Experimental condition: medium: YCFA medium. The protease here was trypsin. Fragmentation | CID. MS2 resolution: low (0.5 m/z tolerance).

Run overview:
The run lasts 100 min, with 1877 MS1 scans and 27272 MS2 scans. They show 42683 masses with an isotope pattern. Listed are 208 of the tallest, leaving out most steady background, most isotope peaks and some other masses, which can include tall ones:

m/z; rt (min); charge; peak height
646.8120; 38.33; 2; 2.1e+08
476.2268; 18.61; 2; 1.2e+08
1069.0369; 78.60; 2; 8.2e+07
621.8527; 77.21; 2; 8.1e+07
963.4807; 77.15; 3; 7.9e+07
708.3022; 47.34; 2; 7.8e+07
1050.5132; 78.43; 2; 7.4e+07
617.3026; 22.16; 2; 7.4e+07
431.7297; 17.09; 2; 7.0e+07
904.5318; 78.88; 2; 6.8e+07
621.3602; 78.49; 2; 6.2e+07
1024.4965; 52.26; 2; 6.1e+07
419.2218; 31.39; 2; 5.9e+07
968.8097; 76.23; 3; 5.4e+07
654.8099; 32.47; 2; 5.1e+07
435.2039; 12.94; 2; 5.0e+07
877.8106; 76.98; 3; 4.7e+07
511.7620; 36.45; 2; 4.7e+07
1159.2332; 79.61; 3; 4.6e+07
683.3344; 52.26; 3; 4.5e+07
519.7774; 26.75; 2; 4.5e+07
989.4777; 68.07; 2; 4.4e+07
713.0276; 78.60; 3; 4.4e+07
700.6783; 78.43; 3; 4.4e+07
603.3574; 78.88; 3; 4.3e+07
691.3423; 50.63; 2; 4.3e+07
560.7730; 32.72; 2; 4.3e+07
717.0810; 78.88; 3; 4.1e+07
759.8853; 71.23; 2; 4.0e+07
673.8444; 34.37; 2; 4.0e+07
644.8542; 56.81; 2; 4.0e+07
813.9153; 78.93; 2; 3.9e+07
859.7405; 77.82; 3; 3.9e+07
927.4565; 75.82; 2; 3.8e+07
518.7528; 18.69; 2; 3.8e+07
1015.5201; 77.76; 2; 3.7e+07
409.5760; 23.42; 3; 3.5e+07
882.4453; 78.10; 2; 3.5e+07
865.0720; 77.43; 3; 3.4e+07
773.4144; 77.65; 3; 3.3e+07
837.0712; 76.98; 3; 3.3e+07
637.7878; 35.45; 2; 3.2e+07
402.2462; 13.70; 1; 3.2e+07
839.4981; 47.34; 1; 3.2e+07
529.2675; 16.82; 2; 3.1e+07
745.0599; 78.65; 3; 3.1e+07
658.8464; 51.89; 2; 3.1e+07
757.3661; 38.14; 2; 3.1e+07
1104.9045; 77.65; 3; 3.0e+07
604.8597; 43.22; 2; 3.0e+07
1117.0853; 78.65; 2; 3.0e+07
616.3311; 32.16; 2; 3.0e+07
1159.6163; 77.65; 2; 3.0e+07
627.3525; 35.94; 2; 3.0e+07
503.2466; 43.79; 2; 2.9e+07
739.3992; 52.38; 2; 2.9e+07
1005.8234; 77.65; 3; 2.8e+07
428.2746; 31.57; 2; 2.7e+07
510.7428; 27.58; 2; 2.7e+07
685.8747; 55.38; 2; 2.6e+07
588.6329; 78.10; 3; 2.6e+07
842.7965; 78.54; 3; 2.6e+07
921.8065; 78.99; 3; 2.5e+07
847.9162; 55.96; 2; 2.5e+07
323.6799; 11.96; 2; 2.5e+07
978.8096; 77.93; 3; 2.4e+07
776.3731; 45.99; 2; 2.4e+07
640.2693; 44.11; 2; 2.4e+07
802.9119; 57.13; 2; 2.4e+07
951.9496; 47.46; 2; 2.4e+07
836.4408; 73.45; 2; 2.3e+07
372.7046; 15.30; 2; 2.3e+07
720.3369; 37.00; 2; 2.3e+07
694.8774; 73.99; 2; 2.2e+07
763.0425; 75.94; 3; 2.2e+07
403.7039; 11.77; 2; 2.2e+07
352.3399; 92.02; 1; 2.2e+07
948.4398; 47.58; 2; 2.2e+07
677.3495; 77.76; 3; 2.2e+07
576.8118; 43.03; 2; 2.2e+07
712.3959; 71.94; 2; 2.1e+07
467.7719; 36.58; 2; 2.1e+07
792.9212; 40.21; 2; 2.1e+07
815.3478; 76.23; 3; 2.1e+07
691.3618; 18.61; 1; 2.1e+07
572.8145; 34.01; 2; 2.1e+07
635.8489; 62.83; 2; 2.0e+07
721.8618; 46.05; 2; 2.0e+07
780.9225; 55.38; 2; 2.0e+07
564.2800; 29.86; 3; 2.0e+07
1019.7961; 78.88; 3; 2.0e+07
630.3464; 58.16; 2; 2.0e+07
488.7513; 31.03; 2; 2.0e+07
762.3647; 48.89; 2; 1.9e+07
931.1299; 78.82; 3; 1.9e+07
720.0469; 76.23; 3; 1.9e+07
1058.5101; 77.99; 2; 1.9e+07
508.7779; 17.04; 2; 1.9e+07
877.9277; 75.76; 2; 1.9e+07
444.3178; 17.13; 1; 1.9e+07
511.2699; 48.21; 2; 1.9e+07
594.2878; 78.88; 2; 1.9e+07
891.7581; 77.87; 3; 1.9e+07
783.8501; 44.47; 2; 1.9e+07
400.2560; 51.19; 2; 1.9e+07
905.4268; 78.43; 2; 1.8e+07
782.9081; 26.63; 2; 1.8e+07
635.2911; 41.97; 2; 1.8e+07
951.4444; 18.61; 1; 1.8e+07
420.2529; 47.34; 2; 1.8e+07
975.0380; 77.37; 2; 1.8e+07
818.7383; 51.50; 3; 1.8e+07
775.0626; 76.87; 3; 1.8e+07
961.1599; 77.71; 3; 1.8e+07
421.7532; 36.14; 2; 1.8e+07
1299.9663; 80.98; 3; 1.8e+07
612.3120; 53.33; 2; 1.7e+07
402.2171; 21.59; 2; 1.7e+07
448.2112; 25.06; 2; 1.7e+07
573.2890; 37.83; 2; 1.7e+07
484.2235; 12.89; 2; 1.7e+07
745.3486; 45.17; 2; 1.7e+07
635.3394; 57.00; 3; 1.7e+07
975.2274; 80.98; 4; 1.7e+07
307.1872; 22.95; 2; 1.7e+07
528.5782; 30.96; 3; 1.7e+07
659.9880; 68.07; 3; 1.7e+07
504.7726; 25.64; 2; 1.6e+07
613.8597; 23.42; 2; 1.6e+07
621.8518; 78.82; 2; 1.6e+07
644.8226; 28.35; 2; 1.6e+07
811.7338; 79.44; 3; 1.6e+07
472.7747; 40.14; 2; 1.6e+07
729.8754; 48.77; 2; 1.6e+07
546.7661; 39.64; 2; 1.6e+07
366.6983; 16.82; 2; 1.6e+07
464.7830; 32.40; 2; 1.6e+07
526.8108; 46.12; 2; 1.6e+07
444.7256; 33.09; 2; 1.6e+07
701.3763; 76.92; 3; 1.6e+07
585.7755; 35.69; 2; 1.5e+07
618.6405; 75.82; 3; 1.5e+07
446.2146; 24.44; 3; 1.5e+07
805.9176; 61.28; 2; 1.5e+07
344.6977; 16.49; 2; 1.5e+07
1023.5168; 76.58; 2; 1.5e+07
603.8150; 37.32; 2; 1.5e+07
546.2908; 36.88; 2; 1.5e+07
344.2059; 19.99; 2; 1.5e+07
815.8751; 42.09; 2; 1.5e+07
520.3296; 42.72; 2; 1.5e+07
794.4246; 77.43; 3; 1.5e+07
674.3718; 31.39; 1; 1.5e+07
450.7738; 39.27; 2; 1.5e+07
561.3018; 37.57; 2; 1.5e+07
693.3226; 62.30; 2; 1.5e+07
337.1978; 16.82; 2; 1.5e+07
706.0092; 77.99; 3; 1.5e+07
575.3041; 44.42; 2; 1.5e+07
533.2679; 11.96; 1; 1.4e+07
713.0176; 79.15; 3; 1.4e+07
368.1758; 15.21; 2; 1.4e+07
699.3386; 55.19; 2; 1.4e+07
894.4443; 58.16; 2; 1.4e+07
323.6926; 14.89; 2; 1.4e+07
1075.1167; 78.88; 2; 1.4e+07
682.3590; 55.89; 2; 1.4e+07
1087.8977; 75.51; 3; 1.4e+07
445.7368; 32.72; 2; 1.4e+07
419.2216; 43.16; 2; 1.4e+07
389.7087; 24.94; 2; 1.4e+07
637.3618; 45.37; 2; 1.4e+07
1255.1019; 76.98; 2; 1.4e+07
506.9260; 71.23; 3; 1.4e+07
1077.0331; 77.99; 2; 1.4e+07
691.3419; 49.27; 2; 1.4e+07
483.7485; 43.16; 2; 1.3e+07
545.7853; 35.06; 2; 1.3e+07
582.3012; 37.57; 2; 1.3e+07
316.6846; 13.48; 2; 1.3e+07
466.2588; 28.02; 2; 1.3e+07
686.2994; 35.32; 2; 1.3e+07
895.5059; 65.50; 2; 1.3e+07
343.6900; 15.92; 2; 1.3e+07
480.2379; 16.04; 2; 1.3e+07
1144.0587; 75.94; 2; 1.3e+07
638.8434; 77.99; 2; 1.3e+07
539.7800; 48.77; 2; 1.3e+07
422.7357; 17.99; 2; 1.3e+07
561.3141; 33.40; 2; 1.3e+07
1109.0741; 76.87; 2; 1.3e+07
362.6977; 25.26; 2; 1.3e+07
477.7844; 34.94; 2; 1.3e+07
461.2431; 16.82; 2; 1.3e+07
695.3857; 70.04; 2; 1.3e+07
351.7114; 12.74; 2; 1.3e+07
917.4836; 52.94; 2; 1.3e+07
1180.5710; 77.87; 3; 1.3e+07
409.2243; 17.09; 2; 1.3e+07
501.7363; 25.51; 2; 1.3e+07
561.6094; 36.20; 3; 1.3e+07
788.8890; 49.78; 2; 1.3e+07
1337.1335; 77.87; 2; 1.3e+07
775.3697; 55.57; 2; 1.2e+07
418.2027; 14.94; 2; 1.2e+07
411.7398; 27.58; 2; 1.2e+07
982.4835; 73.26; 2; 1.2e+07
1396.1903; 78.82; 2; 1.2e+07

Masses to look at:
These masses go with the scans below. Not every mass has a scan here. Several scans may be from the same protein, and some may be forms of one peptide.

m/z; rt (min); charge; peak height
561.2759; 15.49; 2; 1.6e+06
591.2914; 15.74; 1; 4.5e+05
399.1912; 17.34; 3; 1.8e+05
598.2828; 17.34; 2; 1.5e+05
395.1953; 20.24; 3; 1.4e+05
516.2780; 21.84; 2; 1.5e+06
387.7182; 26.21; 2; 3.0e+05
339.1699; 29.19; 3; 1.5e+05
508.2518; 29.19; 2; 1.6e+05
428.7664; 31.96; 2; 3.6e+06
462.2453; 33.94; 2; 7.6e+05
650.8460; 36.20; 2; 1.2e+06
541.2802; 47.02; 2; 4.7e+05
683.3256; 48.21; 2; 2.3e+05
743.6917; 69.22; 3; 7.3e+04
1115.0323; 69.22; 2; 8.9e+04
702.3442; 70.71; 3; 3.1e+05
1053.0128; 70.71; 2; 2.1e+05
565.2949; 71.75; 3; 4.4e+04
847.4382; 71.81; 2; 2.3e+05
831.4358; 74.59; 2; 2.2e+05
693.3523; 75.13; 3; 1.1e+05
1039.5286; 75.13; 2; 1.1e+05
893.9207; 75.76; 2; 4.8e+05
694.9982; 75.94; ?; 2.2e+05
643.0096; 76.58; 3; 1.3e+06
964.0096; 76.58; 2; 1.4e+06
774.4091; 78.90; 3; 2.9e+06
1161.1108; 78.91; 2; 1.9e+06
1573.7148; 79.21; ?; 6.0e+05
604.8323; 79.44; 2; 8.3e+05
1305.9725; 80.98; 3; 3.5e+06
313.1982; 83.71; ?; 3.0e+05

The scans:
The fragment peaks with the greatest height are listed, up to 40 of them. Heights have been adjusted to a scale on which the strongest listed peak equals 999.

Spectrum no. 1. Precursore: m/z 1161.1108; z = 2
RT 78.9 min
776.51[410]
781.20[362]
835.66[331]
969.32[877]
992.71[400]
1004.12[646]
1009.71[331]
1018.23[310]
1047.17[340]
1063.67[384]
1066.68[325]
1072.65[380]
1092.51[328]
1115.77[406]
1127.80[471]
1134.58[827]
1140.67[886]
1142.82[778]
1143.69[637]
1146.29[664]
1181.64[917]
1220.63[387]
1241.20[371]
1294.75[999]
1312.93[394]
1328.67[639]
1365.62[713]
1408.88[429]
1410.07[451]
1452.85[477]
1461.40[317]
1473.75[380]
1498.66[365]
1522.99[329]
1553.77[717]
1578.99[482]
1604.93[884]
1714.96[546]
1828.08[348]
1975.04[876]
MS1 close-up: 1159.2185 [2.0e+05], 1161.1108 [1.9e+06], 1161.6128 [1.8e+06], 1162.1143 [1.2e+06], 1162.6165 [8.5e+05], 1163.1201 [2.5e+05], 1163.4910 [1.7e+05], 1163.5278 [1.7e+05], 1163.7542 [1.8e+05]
Annotated peaks: 1066.68 y9 | 1181.64 y10 | 1294.75 y11 | 1365.62 y12 | 1452.85 y13 | 1553.77 y14 | 1140.67 b11 | 1498.66 b14 | 1714.96 b16 | 1828.08 b17 | 1975.04 b18
Possible identities:
1. ILILDEATSALDNESELFVTK, 99%
Source protein: ATP-binding cassette, subfamily B (SAMN02745229_02420, A0A1M5ZM49, Butyrivibrio fibrisolvens)

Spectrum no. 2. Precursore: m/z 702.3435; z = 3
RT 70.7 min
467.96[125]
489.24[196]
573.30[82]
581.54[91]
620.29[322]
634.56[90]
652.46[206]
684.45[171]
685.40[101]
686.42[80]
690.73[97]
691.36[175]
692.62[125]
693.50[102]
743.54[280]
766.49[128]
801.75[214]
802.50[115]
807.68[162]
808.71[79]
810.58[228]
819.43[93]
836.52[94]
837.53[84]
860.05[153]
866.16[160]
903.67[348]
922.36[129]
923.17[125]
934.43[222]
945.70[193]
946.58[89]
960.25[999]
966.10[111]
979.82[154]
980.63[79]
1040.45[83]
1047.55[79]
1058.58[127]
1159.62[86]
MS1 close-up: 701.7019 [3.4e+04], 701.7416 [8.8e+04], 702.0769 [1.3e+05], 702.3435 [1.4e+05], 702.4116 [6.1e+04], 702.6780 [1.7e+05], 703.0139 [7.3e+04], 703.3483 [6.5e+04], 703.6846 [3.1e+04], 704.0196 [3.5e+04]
Annotated peaks: 489.24 y4 | 620.29 y5 | 691.36 y6 | 819.43 y7 | 934.43 y8 | 467.96 y8^2 | 1047.55 y9 | 810.58 y15^2 | 860.05 y16^2 | 903.67 y17^2 | 960.25 y18^2 | 1058.58 b11 | 743.54 b15^2 | 966.10 b19^2 | 573.30 a6
Possible identities:
1. SVLSVDASDLAIDQAMENAR, 99%
Source protein: 23S rRNA (Cytosine1962-C5)-methyltransferase (SAMN02745229_03055, A0A1M6B062, Butyrivibrio fibrisolvens)

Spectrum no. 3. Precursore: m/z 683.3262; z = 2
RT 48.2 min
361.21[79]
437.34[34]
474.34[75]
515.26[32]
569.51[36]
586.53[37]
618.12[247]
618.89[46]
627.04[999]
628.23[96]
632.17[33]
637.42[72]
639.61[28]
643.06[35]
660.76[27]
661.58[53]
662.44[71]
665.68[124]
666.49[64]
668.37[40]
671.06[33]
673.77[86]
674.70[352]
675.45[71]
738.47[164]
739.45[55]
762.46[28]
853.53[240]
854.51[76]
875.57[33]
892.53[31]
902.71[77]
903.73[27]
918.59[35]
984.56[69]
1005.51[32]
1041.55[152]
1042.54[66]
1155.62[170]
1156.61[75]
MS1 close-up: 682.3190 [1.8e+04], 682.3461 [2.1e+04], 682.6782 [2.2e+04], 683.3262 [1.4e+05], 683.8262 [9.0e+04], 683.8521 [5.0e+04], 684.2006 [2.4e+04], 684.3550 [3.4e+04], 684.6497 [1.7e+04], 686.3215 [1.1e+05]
Annotated peaks: 361.21 y3 | 474.34 y4 | 637.42 y5 | 738.47 y6 | 853.53 y7 | 984.56 y8 | 1041.55 y9 | 1155.62 y10 | 627.04 y11^2 | 892.53 b8 | 1005.51 b9 | 618.12 y11-H2O^2 | 875.57 b8-NH3 | 674.70 p-H2O^2 | 739.45 y6 iso1 | 854.51 y7 iso1 | 1042.54 y9 iso1 | 1156.61 y10 iso1
Possible identities:
1. LPNGMDTYIGER, 99%
Source protein: ATP-binding cassette, subfamily B (SAMN02745229_02420, A0A1M5ZM49, Butyrivibrio fibrisolvens)

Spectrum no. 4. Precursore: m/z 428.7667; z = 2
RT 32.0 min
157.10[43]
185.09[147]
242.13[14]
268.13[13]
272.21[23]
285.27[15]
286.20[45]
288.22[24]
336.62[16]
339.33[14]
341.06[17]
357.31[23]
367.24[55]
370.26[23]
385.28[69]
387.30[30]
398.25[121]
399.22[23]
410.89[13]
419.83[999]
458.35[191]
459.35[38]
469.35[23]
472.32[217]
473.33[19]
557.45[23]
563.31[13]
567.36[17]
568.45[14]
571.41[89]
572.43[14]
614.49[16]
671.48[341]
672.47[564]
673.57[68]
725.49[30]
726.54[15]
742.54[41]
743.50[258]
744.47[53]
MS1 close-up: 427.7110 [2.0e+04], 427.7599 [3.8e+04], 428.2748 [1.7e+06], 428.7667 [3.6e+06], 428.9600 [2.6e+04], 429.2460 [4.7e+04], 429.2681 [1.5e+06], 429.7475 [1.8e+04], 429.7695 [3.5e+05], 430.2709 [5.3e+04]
Annotated peaks: 288.22 y2 | 387.30 y3 | 672.47 y6 | 743.50 y7 | 185.09 b2 | 370.26 y3-NH3 | 725.49 y7-H2O | 419.83 p-H2O^2 | 673.57 y6 iso1 | 726.54 y7-H2O iso1 | 744.47 y7 iso1
Possible identities:
1. IAGLDVLR, 75%
Source protein: Chaperone protein DnaK (dnaK, G0VQE6, Megasphaera elsdenii), if the peptide is right

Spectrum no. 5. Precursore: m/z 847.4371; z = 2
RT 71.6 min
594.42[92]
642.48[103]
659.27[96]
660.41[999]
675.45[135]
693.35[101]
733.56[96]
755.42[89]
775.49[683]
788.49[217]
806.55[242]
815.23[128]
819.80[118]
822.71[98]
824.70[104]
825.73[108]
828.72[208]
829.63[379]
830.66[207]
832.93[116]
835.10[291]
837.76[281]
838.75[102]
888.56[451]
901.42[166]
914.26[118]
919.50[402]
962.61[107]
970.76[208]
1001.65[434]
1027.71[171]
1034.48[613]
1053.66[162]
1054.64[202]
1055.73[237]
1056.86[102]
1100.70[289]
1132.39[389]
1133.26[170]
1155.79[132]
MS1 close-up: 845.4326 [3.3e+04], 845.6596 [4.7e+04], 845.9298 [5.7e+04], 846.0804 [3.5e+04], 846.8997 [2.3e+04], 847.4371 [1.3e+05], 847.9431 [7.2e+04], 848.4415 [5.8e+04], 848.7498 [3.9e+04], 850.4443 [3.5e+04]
Annotated peaks: 660.41 y6 | 775.49 y7 | 888.56 y8 | 1001.65 y9 | 1100.70 y10 | 594.42 b5 | 693.35 b6 | 806.55 b7 | 919.50 b8 | 1034.48 b9 | 675.45 b6-H2O | 788.49 b7-H2O
Possible identities:
1. ESYDVVILDPPAFTK, 90%
Source protein: 23S rRNA (Cytosine1962-C5)-methyltransferase (SAMN02745229_03055, A0A1M6B062, Butyrivibrio fibrisolvens)

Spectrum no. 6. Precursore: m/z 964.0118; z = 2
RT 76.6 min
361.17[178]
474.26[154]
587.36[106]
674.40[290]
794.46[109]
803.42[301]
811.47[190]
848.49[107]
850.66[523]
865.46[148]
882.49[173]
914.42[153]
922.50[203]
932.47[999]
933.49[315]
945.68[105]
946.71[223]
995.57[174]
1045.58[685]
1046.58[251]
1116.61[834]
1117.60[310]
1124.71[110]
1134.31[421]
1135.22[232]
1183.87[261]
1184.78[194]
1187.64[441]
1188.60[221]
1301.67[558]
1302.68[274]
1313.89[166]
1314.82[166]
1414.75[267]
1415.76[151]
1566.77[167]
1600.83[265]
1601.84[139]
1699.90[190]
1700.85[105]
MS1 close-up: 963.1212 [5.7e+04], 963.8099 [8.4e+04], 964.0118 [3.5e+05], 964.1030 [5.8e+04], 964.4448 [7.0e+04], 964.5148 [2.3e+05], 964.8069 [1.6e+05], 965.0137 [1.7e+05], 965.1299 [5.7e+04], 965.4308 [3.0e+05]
Annotated peaks: 361.17 y3 | 474.26 y4 | 587.36 y5 | 674.40 y6 | 803.42 y7 | 932.47 y8 | 1045.58 y9 | 1116.61 y10 | 1187.64 y11 | 1301.67 y12 | 1414.75 y13 | 1600.83 y15 | 1699.90 y16 | 850.66 y16^2 | 811.47 b8 | 882.49 b9 | 995.57 b10 | 1124.71 b11 | 1566.77 b15 | 794.46 b8-NH3 | 865.46 b9-NH3 | 914.42 y8-H2O or y17^2 | 933.49 y8 iso1 | 1046.58 y9 iso1 | 1117.60 y10 iso1 | 1188.60 y11 iso1 | 1302.68 y12 iso1 | 1415.76 y13 iso1 | 1601.84 y15 iso1 | 1700.85 y16 iso1
Possible identities:
1. VQVGELNAAIEESLLGER, 99%
Source protein: ATP-binding cassette, subfamily B (SAMN02745229_02420, A0A1M5ZM49, Butyrivibrio fibrisolvens)

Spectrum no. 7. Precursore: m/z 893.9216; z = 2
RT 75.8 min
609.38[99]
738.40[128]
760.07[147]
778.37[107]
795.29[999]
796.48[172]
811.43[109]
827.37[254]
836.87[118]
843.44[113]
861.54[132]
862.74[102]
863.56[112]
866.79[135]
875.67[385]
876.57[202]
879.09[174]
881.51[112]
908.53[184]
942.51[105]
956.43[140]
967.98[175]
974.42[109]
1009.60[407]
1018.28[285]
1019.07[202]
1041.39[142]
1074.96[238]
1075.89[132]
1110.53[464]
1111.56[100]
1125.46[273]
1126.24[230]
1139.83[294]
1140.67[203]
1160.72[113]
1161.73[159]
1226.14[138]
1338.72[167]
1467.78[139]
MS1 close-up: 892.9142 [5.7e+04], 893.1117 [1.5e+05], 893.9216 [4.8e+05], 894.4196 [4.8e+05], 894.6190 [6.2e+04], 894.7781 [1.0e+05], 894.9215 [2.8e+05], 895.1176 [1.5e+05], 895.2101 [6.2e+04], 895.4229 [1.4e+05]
Annotated peaks: -
Possible identities: unassigned

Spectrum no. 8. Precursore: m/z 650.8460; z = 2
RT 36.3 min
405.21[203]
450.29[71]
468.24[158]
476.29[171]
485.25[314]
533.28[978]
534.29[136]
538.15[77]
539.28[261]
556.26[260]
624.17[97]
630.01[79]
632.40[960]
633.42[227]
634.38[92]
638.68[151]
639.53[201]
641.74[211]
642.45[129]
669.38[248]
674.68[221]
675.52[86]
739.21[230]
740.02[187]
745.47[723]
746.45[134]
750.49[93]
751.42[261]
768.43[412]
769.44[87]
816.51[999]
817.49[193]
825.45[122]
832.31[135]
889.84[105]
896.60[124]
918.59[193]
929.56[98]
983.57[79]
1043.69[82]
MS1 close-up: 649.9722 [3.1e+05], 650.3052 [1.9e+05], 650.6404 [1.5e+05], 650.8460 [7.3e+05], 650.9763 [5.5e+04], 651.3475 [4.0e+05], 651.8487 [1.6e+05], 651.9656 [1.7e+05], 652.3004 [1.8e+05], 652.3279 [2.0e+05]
Annotated peaks: 405.21 y5 | 476.29 y6 | 533.28 y7 | 632.40 y8 | 745.47 y9 | 816.51 y10 | 929.56 y11 | 1043.69 y12 | 485.25 b5 | 556.26 b6 | 669.38 b7 | 768.43 b8 | 825.45 b9 | 896.60 b10 | 983.57 b11 | 468.24 b5-NH3 | 538.15 b6-H2O | 539.28 b6-NH3 | 750.49 b8-H2O | 751.42 b8-NH3 | 641.74 p-H2O^2 | 534.29 y7 iso1 | 633.42 y8 iso1 | 746.45 y9 iso1 | 769.44 b8 iso1 | 817.49 y10 iso1
Possible identities:
1. AGENLAIVGASGGGK, 99%
Source protein: ATP-binding cassette, subfamily B (SAMN02745229_02420, A0A1M5ZM49, Butyrivibrio fibrisolvens)

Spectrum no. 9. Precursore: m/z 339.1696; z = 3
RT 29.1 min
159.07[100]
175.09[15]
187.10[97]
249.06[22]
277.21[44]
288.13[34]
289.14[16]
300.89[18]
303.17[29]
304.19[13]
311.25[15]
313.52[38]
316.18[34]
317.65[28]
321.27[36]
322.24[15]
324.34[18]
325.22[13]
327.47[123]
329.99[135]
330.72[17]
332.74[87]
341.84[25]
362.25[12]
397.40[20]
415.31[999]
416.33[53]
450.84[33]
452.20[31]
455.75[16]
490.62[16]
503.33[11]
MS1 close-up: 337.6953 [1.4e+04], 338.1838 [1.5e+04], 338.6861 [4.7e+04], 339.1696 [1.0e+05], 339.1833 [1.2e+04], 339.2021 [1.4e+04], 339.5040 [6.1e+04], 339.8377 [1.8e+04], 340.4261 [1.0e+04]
Annotated peaks: 303.17 y2 | 341.84 y5^2 | 415.31 y6^2 | 450.84 y7^2 | 187.10 b2 | 332.74 y5-H2O^2 | 316.18 b3-H2O | 159.07 a2
Possible identities:
1. DAFEHLQR, 99%
Source protein: ATP-binding cassette, subfamily B (SAMN02745229_02420, A0A1M5ZM49, Butyrivibrio fibrisolvens)

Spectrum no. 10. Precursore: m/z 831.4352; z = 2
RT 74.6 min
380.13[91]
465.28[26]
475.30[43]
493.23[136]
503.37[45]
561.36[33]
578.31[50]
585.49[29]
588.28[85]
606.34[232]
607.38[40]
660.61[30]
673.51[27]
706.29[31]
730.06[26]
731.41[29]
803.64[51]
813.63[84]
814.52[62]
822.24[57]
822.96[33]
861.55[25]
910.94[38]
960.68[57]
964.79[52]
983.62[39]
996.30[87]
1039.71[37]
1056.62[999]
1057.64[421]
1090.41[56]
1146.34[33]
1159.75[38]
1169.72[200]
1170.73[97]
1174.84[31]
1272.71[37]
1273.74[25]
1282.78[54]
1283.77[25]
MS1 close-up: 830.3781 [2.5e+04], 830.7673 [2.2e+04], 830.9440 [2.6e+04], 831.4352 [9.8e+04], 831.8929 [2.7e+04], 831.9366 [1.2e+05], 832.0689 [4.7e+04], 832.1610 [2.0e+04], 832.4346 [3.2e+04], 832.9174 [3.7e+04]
Annotated peaks: 503.37 y4 | 731.41 y6 | 1056.62 y9 | 1169.72 y10 | 1282.78 y11 | 380.13 b3 | 493.23 b4 | 606.34 b5 | 1159.75 b10 | 1272.71 b11 | 475.30 b4-H2O | 588.28 b5-H2O | 465.28 a4 | 578.31 a5 | 607.38 b5 iso1 | 1057.64 y9 iso1 | 1170.73 y10 iso1 | 1273.74 b11 iso1 | 1283.77 y11 iso1
Possible identities:
1. SYEILPLDEVINEK, 99%
Source protein: Phosphatidylglycerol--prolipoprotein diacylglyceryl transferase (lgt, A0A1M5TV70, Butyrivibrio fibrisolvens)

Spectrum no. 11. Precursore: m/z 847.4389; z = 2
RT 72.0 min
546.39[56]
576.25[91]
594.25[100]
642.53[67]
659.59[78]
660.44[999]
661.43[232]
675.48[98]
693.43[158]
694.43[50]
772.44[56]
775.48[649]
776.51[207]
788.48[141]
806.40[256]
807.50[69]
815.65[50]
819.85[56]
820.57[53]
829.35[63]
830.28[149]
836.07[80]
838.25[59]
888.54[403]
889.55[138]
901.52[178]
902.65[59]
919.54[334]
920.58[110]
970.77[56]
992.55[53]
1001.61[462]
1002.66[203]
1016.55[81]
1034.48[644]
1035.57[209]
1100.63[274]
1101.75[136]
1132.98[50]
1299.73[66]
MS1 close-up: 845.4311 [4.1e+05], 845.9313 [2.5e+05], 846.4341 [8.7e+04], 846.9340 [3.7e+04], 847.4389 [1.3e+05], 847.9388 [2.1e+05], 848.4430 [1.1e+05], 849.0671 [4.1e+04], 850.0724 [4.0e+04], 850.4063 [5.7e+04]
Same precursor as scan 5 and at about the same time. The peaks in common include scan 5's b7, b8, b9, y6, y7, y8, y9 and y10.
Annotated peaks: 660.44 y6 | 775.48 y7 | 888.54 y8 | 1001.61 y9 | 1100.63 y10 | 594.25 b5 | 693.43 b6 | 806.40 b7 | 919.54 b8 | 1034.48 b9 | 1299.73 b12 | 546.39 y5-NH3 | 642.53 y6-H2O | 576.25 b5-H2O | 675.48 b6-H2O | 788.48 b7-H2O | 901.52 b8-H2O | 1016.55 b9-H2O | 661.43 y6 iso1 | 694.43 b6 iso1 | 776.51 y7 iso1 | 807.50 b7 iso1 | 889.55 y8 iso1 | 902.65 b8-H2O iso1 | 920.58 b8 iso1 | 1002.66 y9 iso1 | 1035.57 b9 iso1 | 1101.75 y10 iso1
Possible identities:
1. ESYDVVILDPPAFTK, 90%
Source protein: 23S rRNA (Cytosine1962-C5)-methyltransferase (SAMN02745229_03055, A0A1M6B062, Butyrivibrio fibrisolvens)

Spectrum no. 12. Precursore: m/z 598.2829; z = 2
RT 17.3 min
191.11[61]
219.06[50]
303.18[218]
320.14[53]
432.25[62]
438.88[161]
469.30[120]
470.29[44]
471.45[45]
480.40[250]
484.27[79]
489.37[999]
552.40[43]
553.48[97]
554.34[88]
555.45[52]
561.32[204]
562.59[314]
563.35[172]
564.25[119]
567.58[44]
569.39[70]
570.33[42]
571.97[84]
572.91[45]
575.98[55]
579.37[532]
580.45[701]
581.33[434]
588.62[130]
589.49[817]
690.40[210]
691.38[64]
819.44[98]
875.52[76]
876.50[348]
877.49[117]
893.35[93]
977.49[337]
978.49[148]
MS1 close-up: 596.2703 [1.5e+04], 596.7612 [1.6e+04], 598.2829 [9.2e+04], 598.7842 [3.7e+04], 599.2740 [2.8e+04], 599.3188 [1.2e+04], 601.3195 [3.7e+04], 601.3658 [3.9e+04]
Annotated peaks: 303.18 y2 | 432.25 y3 | 561.32 y4 | 690.40 y5 | 819.44 y6 | 876.50 y7 | 438.88 y7^2 | 977.49 y8 | 489.37 y8^2 | 562.59 y9^2 | 219.06 b2 | 320.14 b3 | 893.35 b8 | 480.40 y8-H2O^2 | 191.11 a2 | 589.49 p-H2O^2 | 691.38 y5 iso1 | 877.49 y7 iso1 | 978.49 y8 iso1
Possible identities:
1. AFTGEEEEKR, 99%
Source protein: ATP-binding cassette, subfamily B (SAMN02745229_02420, A0A1M5ZM49, Butyrivibrio fibrisolvens)

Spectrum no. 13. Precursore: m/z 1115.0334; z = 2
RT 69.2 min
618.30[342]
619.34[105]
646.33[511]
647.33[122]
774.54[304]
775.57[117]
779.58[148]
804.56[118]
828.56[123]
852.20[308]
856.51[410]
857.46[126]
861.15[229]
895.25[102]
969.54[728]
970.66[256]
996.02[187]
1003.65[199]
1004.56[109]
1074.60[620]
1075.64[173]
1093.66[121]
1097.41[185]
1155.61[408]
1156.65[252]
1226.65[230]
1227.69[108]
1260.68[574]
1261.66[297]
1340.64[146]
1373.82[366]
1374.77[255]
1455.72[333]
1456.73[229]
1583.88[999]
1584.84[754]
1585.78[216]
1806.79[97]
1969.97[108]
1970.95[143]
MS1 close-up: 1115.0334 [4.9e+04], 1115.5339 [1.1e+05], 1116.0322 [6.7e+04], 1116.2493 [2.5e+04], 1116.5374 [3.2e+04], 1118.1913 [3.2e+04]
Annotated peaks: 774.54 y6 | 1003.65 y8 | 1074.60 y9 | 1260.68 y10 | 1373.82 y11 | 1583.88 y13 | 861.15 y14^2 | 646.33 b6 | 856.51 b8 | 969.54 b9 | 1155.61 b10 | 1226.65 b11 | 1340.64 b12 | 1455.72 b13 | 1806.79 b16 | 1969.97 b17 | 852.20 y14-H2O^2 | 618.30 a6 | 828.56 a8 | 647.33 b6 iso1 | 775.57 y6 iso1 | 857.46 b8 iso1 | 970.66 b9 iso1 | 1004.56 y8 iso1 | 1075.64 y9 iso1 | 1156.65 b10 iso1 | 1227.69 b11 iso1 | 1261.66 y10 iso1 | 1374.77 y11 iso1 | 1456.73 b13 iso1 | 1584.84 y13 iso1 | 1970.95 b17 iso1
Possible identities:
1. [Gln->pyro-Glu]-QQGPDHPILWANDTSYYLK, 99%
Source protein: 23S rRNA (Cytosine1962-C5)-methyltransferase (SAMN02745229_03055, A0A1M6B062, Butyrivibrio fibrisolvens)

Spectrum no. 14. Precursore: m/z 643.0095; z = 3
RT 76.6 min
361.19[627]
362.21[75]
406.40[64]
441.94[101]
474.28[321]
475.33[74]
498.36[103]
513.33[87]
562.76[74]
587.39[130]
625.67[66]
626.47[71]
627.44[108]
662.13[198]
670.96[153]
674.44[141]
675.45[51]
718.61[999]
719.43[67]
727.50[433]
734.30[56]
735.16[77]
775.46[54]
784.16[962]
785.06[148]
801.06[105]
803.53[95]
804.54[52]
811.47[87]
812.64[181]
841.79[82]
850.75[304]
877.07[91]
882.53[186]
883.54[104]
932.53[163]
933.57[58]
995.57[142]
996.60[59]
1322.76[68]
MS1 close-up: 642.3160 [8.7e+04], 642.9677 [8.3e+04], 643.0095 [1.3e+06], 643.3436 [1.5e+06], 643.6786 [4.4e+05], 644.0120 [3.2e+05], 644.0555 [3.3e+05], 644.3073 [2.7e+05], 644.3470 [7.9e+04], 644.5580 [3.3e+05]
The same neutral mass as scan 6, in a different charge state and at about the same time. Shared peaks include scan 6's b10, y3, y4, y5, y6, y7, y8 and y16^2.
Annotated peaks: 361.19 y3 | 474.28 y4 | 587.39 y5 | 674.44 y6 | 803.53 y7 | 932.53 y8 | 801.06 y15^2 | 850.75 y16^2 | 513.33 b5 | 626.47 b6 | 811.47 b8 | 406.40 b8^2 | 882.53 b9 | 441.94 b9^2 | 995.57 b10 | 498.36 b10^2 | 562.76 b11^2 | 627.44 b12^2 | 670.96 b13^2 | 727.50 b14^2 | 784.16 b15^2 | 812.64 b16^2 | 877.07 b17^2 | 1322.76 b13-H2O | 662.13 b13-H2O^2 | 718.61 b14-H2O^2 | 362.21 y3 iso1 | 475.33 y4 iso1 | 675.45 y6 iso1 | 804.54 y7 iso1 | 883.54 b9 iso1 | 933.57 y8 iso1 | 996.60 b10 iso1
Possible identities:
1. VQVGELNAAIEESLLGER, 99%
Source protein: ATP-binding cassette, subfamily B (SAMN02745229_02420, A0A1M5ZM49, Butyrivibrio fibrisolvens)

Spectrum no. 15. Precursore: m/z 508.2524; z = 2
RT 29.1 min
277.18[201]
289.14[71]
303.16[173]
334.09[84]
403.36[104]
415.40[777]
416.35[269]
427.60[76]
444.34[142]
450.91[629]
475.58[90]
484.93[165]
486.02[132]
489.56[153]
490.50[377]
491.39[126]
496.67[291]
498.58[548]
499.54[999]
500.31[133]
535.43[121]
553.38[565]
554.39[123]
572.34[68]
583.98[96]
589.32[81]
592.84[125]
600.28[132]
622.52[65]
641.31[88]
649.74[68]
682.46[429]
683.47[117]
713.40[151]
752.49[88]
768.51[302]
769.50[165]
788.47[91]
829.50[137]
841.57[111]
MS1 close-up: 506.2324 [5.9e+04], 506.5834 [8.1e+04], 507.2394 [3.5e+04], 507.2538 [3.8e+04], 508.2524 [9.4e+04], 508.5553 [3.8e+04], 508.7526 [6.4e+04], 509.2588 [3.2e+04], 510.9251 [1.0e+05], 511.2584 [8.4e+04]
The same neutral mass as scan 9, at another charge and at about the same time. Recurring here: scan 9's y2, y6^2 and y7^2.
Annotated peaks: 303.16 y2 | 416.35 y3 | 553.38 y4 | 277.18 y4^2 | 682.46 y5 | 829.50 y6 | 415.40 y6^2 | 450.91 y7^2 | 334.09 b3 | 600.28 b5 | 713.40 b6 | 841.57 b7 | 572.34 a5 | 499.54 p-H2O^2 | 554.39 y4 iso1 | 683.47 y5 iso1
Possible identities:
1. DAFEHLQR, 99%
Source protein: ATP-binding cassette, subfamily B (SAMN02745229_02420, A0A1M5ZM49, Butyrivibrio fibrisolvens)

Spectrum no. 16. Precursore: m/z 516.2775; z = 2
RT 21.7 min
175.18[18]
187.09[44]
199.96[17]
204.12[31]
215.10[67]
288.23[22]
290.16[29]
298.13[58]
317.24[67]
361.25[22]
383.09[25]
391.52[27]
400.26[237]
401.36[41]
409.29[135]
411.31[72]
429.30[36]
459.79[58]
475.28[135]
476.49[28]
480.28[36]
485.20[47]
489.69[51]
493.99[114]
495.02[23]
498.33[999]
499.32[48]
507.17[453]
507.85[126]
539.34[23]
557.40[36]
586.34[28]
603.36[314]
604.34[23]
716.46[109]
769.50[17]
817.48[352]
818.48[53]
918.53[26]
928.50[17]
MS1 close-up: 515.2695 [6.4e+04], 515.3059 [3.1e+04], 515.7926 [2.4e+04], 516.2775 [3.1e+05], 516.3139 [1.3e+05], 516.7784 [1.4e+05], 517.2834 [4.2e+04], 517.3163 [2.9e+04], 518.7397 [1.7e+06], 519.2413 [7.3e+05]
Annotated peaks: 175.18 y1 | 290.16 y2 | 361.25 y3 | 475.28 y4 | 603.36 y5 | 716.46 y6 | 817.48 y7 | 409.29 y7^2 | 918.53 y8 | 459.79 y8^2 | 215.10 b2 | 429.30 b4 | 557.40 b5 | 586.34 y5-NH3 | 400.26 y7-H2O^2 | 411.31 b4-H2O | 539.34 b5-H2O | 288.23 a3 | 507.17 p-H2O^2 | 604.34 y5 iso1 | 818.48 y7 iso1
Possible identities:
1. LTTIQNADR, 99%
Source protein: ATP-binding cassette, subfamily B (SAMN02745229_02420, A0A1M5ZM49, Butyrivibrio fibrisolvens)

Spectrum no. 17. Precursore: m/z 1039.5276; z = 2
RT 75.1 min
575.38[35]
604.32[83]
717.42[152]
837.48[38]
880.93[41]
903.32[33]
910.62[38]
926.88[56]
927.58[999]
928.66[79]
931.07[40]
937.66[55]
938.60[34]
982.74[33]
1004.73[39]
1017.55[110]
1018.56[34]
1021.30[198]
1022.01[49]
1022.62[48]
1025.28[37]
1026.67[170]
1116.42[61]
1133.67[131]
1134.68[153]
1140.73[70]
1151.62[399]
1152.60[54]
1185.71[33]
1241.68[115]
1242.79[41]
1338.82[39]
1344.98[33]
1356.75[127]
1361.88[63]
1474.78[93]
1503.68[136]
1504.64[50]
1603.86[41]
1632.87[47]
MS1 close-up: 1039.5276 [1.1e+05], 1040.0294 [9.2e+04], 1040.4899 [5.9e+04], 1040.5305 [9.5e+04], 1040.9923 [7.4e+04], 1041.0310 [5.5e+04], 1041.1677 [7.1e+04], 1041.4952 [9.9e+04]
Annotated peaks: 604.32 y5 | 717.42 y6 | 927.58 y8 | 1026.67 y9 | 1140.73 y10 | 1241.68 y11 | 1356.75 y12 | 1503.68 y13 | 1632.87 y14 | 880.93 y16^2 | 937.66 y17^2 | 575.38 b6 | 837.48 b8 | 1151.62 b11 | 1361.88 b13 | 1474.78 b14 | 1603.86 b15 | 1338.82 y12-H2O | 1133.67 b11-H2O | 1134.68 b11-NH3 | 928.66 y8 iso1 | 1152.60 b11 iso1 | 1242.79 y11 iso1 | 1504.64 y13 iso1
Possible identities:
1. GFIGAEFDTNVPIIENDVK, 99%
Source protein: 23S rRNA (Cytosine1962-C5)-methyltransferase (SAMN02745229_03055, A0A1M6B062, Butyrivibrio fibrisolvens)

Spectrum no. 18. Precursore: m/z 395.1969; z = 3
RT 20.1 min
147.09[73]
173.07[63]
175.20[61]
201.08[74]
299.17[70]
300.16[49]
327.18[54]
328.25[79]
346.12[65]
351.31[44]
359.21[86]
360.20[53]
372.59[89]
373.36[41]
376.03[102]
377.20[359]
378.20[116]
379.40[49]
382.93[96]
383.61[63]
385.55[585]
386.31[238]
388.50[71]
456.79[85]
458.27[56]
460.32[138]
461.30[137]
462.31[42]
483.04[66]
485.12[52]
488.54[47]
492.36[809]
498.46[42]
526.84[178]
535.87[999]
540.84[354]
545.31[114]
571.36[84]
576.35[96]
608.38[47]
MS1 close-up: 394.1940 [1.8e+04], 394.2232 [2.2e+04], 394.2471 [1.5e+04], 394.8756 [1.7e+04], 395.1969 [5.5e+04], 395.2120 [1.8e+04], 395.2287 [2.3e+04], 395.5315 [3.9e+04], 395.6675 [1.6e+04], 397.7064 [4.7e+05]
Annotated peaks: 147.09 y1 | 485.12 y4 | 456.79 y7^2 | 492.36 y8^2 | 535.87 y9^2 | 201.08 b2 | 526.84 y9-H2O^2 | 173.07 a2
Possible identities:
1. LSATYYSNHK, 35%
Source protein: ATP-binding cassette, subfamily B (SAMN02745229_02420, A0A1M5ZM49, Butyrivibrio fibrisolvens), if the peptide is right

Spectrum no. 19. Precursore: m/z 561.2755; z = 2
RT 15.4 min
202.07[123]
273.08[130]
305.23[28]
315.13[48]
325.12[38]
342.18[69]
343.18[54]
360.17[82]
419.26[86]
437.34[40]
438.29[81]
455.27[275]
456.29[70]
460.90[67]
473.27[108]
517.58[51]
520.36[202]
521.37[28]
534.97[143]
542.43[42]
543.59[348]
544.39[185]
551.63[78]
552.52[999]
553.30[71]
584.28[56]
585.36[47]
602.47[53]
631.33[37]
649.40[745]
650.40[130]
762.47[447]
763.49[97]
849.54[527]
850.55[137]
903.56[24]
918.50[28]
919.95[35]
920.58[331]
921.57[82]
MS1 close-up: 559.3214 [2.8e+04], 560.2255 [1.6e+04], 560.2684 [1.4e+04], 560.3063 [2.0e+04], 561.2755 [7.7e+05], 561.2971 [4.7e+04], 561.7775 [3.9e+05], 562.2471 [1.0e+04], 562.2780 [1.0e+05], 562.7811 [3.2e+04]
Annotated peaks: 305.23 y3 | 419.26 y4 | 520.36 y5 | 649.40 y6 | 325.12 y6^2 | 762.47 y7 | 849.54 y8 | 920.58 y9 | 460.90 y9^2 | 202.07 b2 | 273.08 b3 | 360.17 b4 | 473.27 b5 | 602.47 b6 | 918.50 b9 | 631.33 y6-H2O | 903.56 y9-NH3 | 342.18 b4-H2O | 455.27 b5-H2O | 584.28 b6-H2O | 552.52 p-H2O^2 | 521.37 y5 iso1 | 650.40 y6 iso1 | 763.49 y7 iso1 | 850.55 y8 iso1 | 921.57 y9 iso1
Possible identities:
1. SNASIETNTGK, 99%
Source protein: ATP-binding cassette, subfamily B (SAMN02745229_02420, A0A1M5ZM49, Butyrivibrio fibrisolvens)

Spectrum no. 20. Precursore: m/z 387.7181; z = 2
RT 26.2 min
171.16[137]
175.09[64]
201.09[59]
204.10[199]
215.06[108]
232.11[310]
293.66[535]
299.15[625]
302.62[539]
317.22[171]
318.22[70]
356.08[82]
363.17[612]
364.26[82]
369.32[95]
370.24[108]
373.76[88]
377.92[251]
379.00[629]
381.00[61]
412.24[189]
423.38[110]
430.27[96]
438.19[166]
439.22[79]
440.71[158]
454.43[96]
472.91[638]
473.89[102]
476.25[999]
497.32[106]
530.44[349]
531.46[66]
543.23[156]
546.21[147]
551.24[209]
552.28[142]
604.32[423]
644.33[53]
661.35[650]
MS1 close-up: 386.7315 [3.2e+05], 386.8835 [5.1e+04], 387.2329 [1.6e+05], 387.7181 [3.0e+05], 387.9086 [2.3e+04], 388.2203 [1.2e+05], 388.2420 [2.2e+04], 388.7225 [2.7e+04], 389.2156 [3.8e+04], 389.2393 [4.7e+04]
Annotated peaks: 175.09 y1 | 232.11 y2 | 363.17 y3 | 476.25 y4 | 604.32 y5 | 302.62 y5^2 | 661.35 y6 | 171.16 b2 | 299.15 b3 | 412.24 b4 | 543.23 b5 | 215.06 y2-NH3 | 644.33 y6-NH3 | 379.00 p-H2O^2 | 364.26 y3 iso1
Possible identities:
1. IGQIMGR, 99%
Source protein: ATP-binding cassette, subfamily B (SAMN02745229_02420, A0A1M5ZM49, Butyrivibrio fibrisolvens)

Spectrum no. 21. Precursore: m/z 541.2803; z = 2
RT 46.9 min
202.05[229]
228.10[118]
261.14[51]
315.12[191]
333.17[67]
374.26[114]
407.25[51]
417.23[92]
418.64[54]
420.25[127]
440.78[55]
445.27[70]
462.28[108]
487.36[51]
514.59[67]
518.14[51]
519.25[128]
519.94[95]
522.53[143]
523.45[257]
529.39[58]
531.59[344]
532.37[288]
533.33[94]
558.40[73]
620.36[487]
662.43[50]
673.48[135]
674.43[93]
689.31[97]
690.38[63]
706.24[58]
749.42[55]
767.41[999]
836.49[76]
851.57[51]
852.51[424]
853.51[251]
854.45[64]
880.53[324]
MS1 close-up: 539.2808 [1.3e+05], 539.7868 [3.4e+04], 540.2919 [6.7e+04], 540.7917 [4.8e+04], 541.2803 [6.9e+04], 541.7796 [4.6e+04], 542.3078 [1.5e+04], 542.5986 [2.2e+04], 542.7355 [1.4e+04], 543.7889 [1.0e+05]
Annotated peaks: 333.17 y3 | 420.25 y4 | 533.33 y5 | 620.36 y6 | 767.41 y7 | 880.53 y8 | 440.78 y8^2 | 202.05 b2 | 315.12 b3 | 462.28 b4 | 662.43 b6 | 445.27 b4-NH3 | 836.49 a8
Possible identities:
1. SNIFSISDAK, 95%
Source protein: 23S rRNA (Cytosine1962-C5)-methyltransferase (SAMN02745229_03055, A0A1M6B062, Butyrivibrio fibrisolvens)

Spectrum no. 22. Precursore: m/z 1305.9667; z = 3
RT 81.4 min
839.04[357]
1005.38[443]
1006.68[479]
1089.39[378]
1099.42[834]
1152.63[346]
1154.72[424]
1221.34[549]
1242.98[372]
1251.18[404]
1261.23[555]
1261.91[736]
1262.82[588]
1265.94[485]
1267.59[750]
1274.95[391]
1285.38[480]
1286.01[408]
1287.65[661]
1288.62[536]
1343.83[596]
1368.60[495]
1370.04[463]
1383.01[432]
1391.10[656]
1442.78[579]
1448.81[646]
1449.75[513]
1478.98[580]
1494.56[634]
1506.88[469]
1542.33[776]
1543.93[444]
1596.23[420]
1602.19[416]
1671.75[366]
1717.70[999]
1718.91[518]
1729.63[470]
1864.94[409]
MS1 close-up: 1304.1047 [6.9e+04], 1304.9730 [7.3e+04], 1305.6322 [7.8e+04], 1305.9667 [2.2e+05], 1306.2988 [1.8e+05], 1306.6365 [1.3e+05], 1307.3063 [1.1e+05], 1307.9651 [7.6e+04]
Annotated peaks: -
Possible identities: unassigned

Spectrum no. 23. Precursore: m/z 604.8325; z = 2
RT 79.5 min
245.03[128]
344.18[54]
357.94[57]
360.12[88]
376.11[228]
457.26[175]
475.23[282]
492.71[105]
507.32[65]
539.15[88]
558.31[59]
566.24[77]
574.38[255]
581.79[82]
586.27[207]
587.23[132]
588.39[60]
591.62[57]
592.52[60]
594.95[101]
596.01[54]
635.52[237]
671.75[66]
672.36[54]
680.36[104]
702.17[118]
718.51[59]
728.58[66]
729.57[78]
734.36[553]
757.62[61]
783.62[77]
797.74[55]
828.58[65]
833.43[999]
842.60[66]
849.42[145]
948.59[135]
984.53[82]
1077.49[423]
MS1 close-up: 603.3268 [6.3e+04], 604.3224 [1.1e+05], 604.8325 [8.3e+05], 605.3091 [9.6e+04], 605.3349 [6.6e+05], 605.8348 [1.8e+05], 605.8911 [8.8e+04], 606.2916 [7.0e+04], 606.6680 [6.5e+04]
Annotated peaks: 376.11 y3 | 475.23 y4 | 574.38 y5 | 702.17 y6 | 849.42 y7 | 360.12 b3 | 507.32 b4 | 734.36 b6 | 833.43 b7 | 948.59 b8 | 1077.49 b9 | 457.26 y4-H2O
Possible identities:
1. FVIFQVVDEI, 99%
Source protein: 23S rRNA (Cytosine1962-C5)-methyltransferase (SAMN02745229_03055, A0A1M6B062, Butyrivibrio fibrisolvens)

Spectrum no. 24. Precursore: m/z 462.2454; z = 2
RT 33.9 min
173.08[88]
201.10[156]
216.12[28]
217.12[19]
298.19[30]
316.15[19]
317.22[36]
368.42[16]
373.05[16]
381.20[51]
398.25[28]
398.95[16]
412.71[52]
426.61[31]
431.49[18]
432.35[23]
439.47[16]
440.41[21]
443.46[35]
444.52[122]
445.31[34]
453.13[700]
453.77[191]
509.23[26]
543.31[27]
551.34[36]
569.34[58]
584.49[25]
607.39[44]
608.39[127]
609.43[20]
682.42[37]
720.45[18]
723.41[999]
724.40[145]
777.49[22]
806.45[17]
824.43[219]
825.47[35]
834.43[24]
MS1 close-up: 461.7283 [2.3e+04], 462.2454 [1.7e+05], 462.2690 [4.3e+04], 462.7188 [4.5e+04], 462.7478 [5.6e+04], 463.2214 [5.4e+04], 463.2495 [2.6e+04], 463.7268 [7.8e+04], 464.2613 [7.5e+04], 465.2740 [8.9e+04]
Annotated peaks: 381.20 y3 | 551.34 y5 | 608.39 y6 | 723.41 y7 | 824.43 y8 | 412.71 y8^2 | 201.10 b2 | 316.15 b3 | 543.31 b6 | 777.49 b8 | 806.45 y8-H2O | 298.19 b3-H2O | 173.08 a2 | 453.13 p-H2O^2 | 609.43 y6 iso1 | 724.40 y7 iso1 | 825.47 y8 iso1
Possible identities:
1. VTDGGISFK, 99%
Source protein: ATP-binding cassette, subfamily B (SAMN02745229_02420, A0A1M5ZM49, Butyrivibrio fibrisolvens)

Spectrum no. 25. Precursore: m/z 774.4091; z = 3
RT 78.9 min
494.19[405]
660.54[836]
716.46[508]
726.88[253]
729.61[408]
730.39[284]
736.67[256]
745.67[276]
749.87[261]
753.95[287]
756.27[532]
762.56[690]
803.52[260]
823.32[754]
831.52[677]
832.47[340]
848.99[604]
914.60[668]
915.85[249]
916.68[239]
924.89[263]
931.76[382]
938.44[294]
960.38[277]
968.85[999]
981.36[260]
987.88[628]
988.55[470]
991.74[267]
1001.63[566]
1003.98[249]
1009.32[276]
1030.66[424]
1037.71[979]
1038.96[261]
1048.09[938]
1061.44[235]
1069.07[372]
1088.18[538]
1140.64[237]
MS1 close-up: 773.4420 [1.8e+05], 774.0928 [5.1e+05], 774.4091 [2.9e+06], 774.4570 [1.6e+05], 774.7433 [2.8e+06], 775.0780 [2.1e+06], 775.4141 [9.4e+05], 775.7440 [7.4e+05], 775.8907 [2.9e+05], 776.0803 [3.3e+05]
Annotated peaks: 494.19 y4 | 823.32 y7 | 726.88 y13^2 | 991.74 y18^2 | 1048.09 y19^2 | 1140.64 b11 | 749.87 b14^2 | 914.60 b17^2 | 987.88 b18^2 | 1037.71 b19^2 | 1088.18 b20^2 | 938.44 b9-H2O | 848.99 b16-H2O^2
Possible identities:
1. ILILDEATSALDNESELFVTK, 90%
Source protein: ATP-binding cassette, subfamily B (SAMN02745229_02420, A0A1M5ZM49, Butyrivibrio fibrisolvens)

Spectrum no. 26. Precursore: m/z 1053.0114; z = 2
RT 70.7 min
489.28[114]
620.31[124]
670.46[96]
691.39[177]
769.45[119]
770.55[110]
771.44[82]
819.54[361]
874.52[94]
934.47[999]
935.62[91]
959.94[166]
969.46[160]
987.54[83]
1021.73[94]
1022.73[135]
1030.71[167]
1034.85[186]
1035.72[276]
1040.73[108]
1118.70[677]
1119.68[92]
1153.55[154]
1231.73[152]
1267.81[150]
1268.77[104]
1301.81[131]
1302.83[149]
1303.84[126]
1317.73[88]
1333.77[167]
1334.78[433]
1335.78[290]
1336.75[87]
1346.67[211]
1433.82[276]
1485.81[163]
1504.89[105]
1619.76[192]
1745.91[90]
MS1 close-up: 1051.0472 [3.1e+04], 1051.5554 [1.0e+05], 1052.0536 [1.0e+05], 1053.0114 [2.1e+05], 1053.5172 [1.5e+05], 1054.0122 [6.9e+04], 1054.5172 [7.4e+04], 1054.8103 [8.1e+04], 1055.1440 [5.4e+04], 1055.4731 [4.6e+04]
The same neutral mass as scan 2, at another charge and at about the same time. Recurring here: that scan's y4, y5, y6, y7, y8 and y18^2.
Annotated peaks: 489.28 y4 | 620.31 y5 | 691.39 y6 | 819.54 y7 | 934.47 y8 | 1118.70 y10 | 1231.73 y11 | 1346.67 y12 | 1433.82 y13 | 1504.89 y14 | 1619.76 y15 | 959.94 y18^2 | 874.52 b9 | 987.54 b10 | 1485.81 b15 | 1745.91 b17 | 969.46 b10-H2O | 935.62 y8 iso1 | 1119.68 y10 iso1
Possible identities:
1. SVLSVDASDLAIDQAMENAR, 99%
Source protein: 23S rRNA (Cytosine1962-C5)-methyltransferase (SAMN02745229_03055, A0A1M6B062, Butyrivibrio fibrisolvens)

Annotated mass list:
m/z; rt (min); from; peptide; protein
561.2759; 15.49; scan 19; SNASIETNTGK; ATP-binding cassette, subfamily B (A0A1M5ZM49)
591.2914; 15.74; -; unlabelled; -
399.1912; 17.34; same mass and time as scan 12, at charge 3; AFTGEEEEKR; ATP-binding cassette, subfamily B (A0A1M5ZM49)
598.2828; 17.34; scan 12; AFTGEEEEKR; ATP-binding cassette, subfamily B (A0A1M5ZM49)
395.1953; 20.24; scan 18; LSATYYSNHK (only a guess); ATP-binding cassette, subfamily B (A0A1M5ZM49), if the peptide is right
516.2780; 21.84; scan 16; LTTIQNADR; ATP-binding cassette, subfamily B (A0A1M5ZM49)
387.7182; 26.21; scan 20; IGQIMGR; ATP-binding cassette, subfamily B (A0A1M5ZM49)
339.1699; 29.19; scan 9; DAFEHLQR; ATP-binding cassette, subfamily B (A0A1M5ZM49)
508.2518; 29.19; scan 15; DAFEHLQR; ATP-binding cassette, subfamily B (A0A1M5ZM49)
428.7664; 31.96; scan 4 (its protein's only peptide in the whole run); IAGLDVLR (uncertain); dnaK, if the peptide is right (rests on one peptide)
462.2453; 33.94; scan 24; VTDGGISFK; ATP-binding cassette, subfamily B (A0A1M5ZM49)
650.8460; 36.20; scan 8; AGENLAIVGASGGGK; ATP-binding cassette, subfamily B (A0A1M5ZM49)
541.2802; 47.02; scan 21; SNIFSISDAK; 23S rRNA (Cytosine1962-C5)-methyltransferase (A0A1M6B062)
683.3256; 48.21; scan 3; LPNGMDTYIGER; ATP-binding cassette, subfamily B (A0A1M5ZM49)
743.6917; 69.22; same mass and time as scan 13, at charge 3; [Gln->pyro-Glu]-QQGPDHPILWANDTSYYLK; 23S rRNA (Cytosine1962-C5)-methyltransferase (A0A1M6B062)
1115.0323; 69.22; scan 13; [Gln->pyro-Glu]-QQGPDHPILWANDTSYYLK; 23S rRNA (Cytosine1962-C5)-methyltransferase (A0A1M6B062)
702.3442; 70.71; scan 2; SVLSVDASDLAIDQAMENAR; 23S rRNA (Cytosine1962-C5)-methyltransferase (A0A1M6B062)
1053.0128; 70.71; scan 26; SVLSVDASDLAIDQAMENAR; 23S rRNA (Cytosine1962-C5)-methyltransferase (A0A1M6B062)
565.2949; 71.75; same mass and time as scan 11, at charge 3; ESYDVVILDPPAFTK; 23S rRNA (Cytosine1962-C5)-methyltransferase (A0A1M6B062)
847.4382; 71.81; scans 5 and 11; ESYDVVILDPPAFTK; 23S rRNA (Cytosine1962-C5)-methyltransferase (A0A1M6B062)
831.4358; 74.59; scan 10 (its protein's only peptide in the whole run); SYEILPLDEVINEK; lgt (rests on one peptide)
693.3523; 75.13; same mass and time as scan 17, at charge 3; GFIGAEFDTNVPIIENDVK; 23S rRNA (Cytosine1962-C5)-methyltransferase (A0A1M6B062)
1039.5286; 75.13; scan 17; GFIGAEFDTNVPIIENDVK; 23S rRNA (Cytosine1962-C5)-methyltransferase (A0A1M6B062)
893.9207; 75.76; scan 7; unlabelled; -
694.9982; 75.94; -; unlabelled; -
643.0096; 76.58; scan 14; VQVGELNAAIEESLLGER; ATP-binding cassette, subfamily B (A0A1M5ZM49)
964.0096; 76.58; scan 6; VQVGELNAAIEESLLGER; ATP-binding cassette, subfamily B (A0A1M5ZM49)
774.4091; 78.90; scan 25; ILILDEATSALDNESELFVTK; ATP-binding cassette, subfamily B (A0A1M5ZM49)
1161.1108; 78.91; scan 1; ILILDEATSALDNESELFVTK; ATP-binding cassette, subfamily B (A0A1M5ZM49)
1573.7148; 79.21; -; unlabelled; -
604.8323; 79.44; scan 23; FVIFQVVDEI; 23S rRNA (Cytosine1962-C5)-methyltransferase (A0A1M6B062)
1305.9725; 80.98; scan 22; unlabelled; -
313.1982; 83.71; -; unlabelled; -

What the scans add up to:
- Scans 1, 3, 6, 8, 9, 12, 14, 15, 16, 19, 20, 24 and 25: 10 peptides of ATP-binding cassette, subfamily B (SAMN02745229_02420, A0A1M5ZM49, Butyrivibrio fibrisolvens). These scans cover residues 5-15, 117-124, 135-141, 212-229, 233-242, 353-361, 384-398, 481-492, 516-536 and 554-562 of its 598 residues. Scan 18 may belong here too.
- Scans 2, 5, 11, 13, 17, 21, 23 and 26: 6 peptides of 23S rRNA (Cytosine1962-C5)-methyltransferase (SAMN02745229_03055, A0A1M6B062, Butyrivibrio fibrisolvens). These scans cover residues 2-11, 193-211, 265-284, 327-341 and 406-434 of its 434 residues.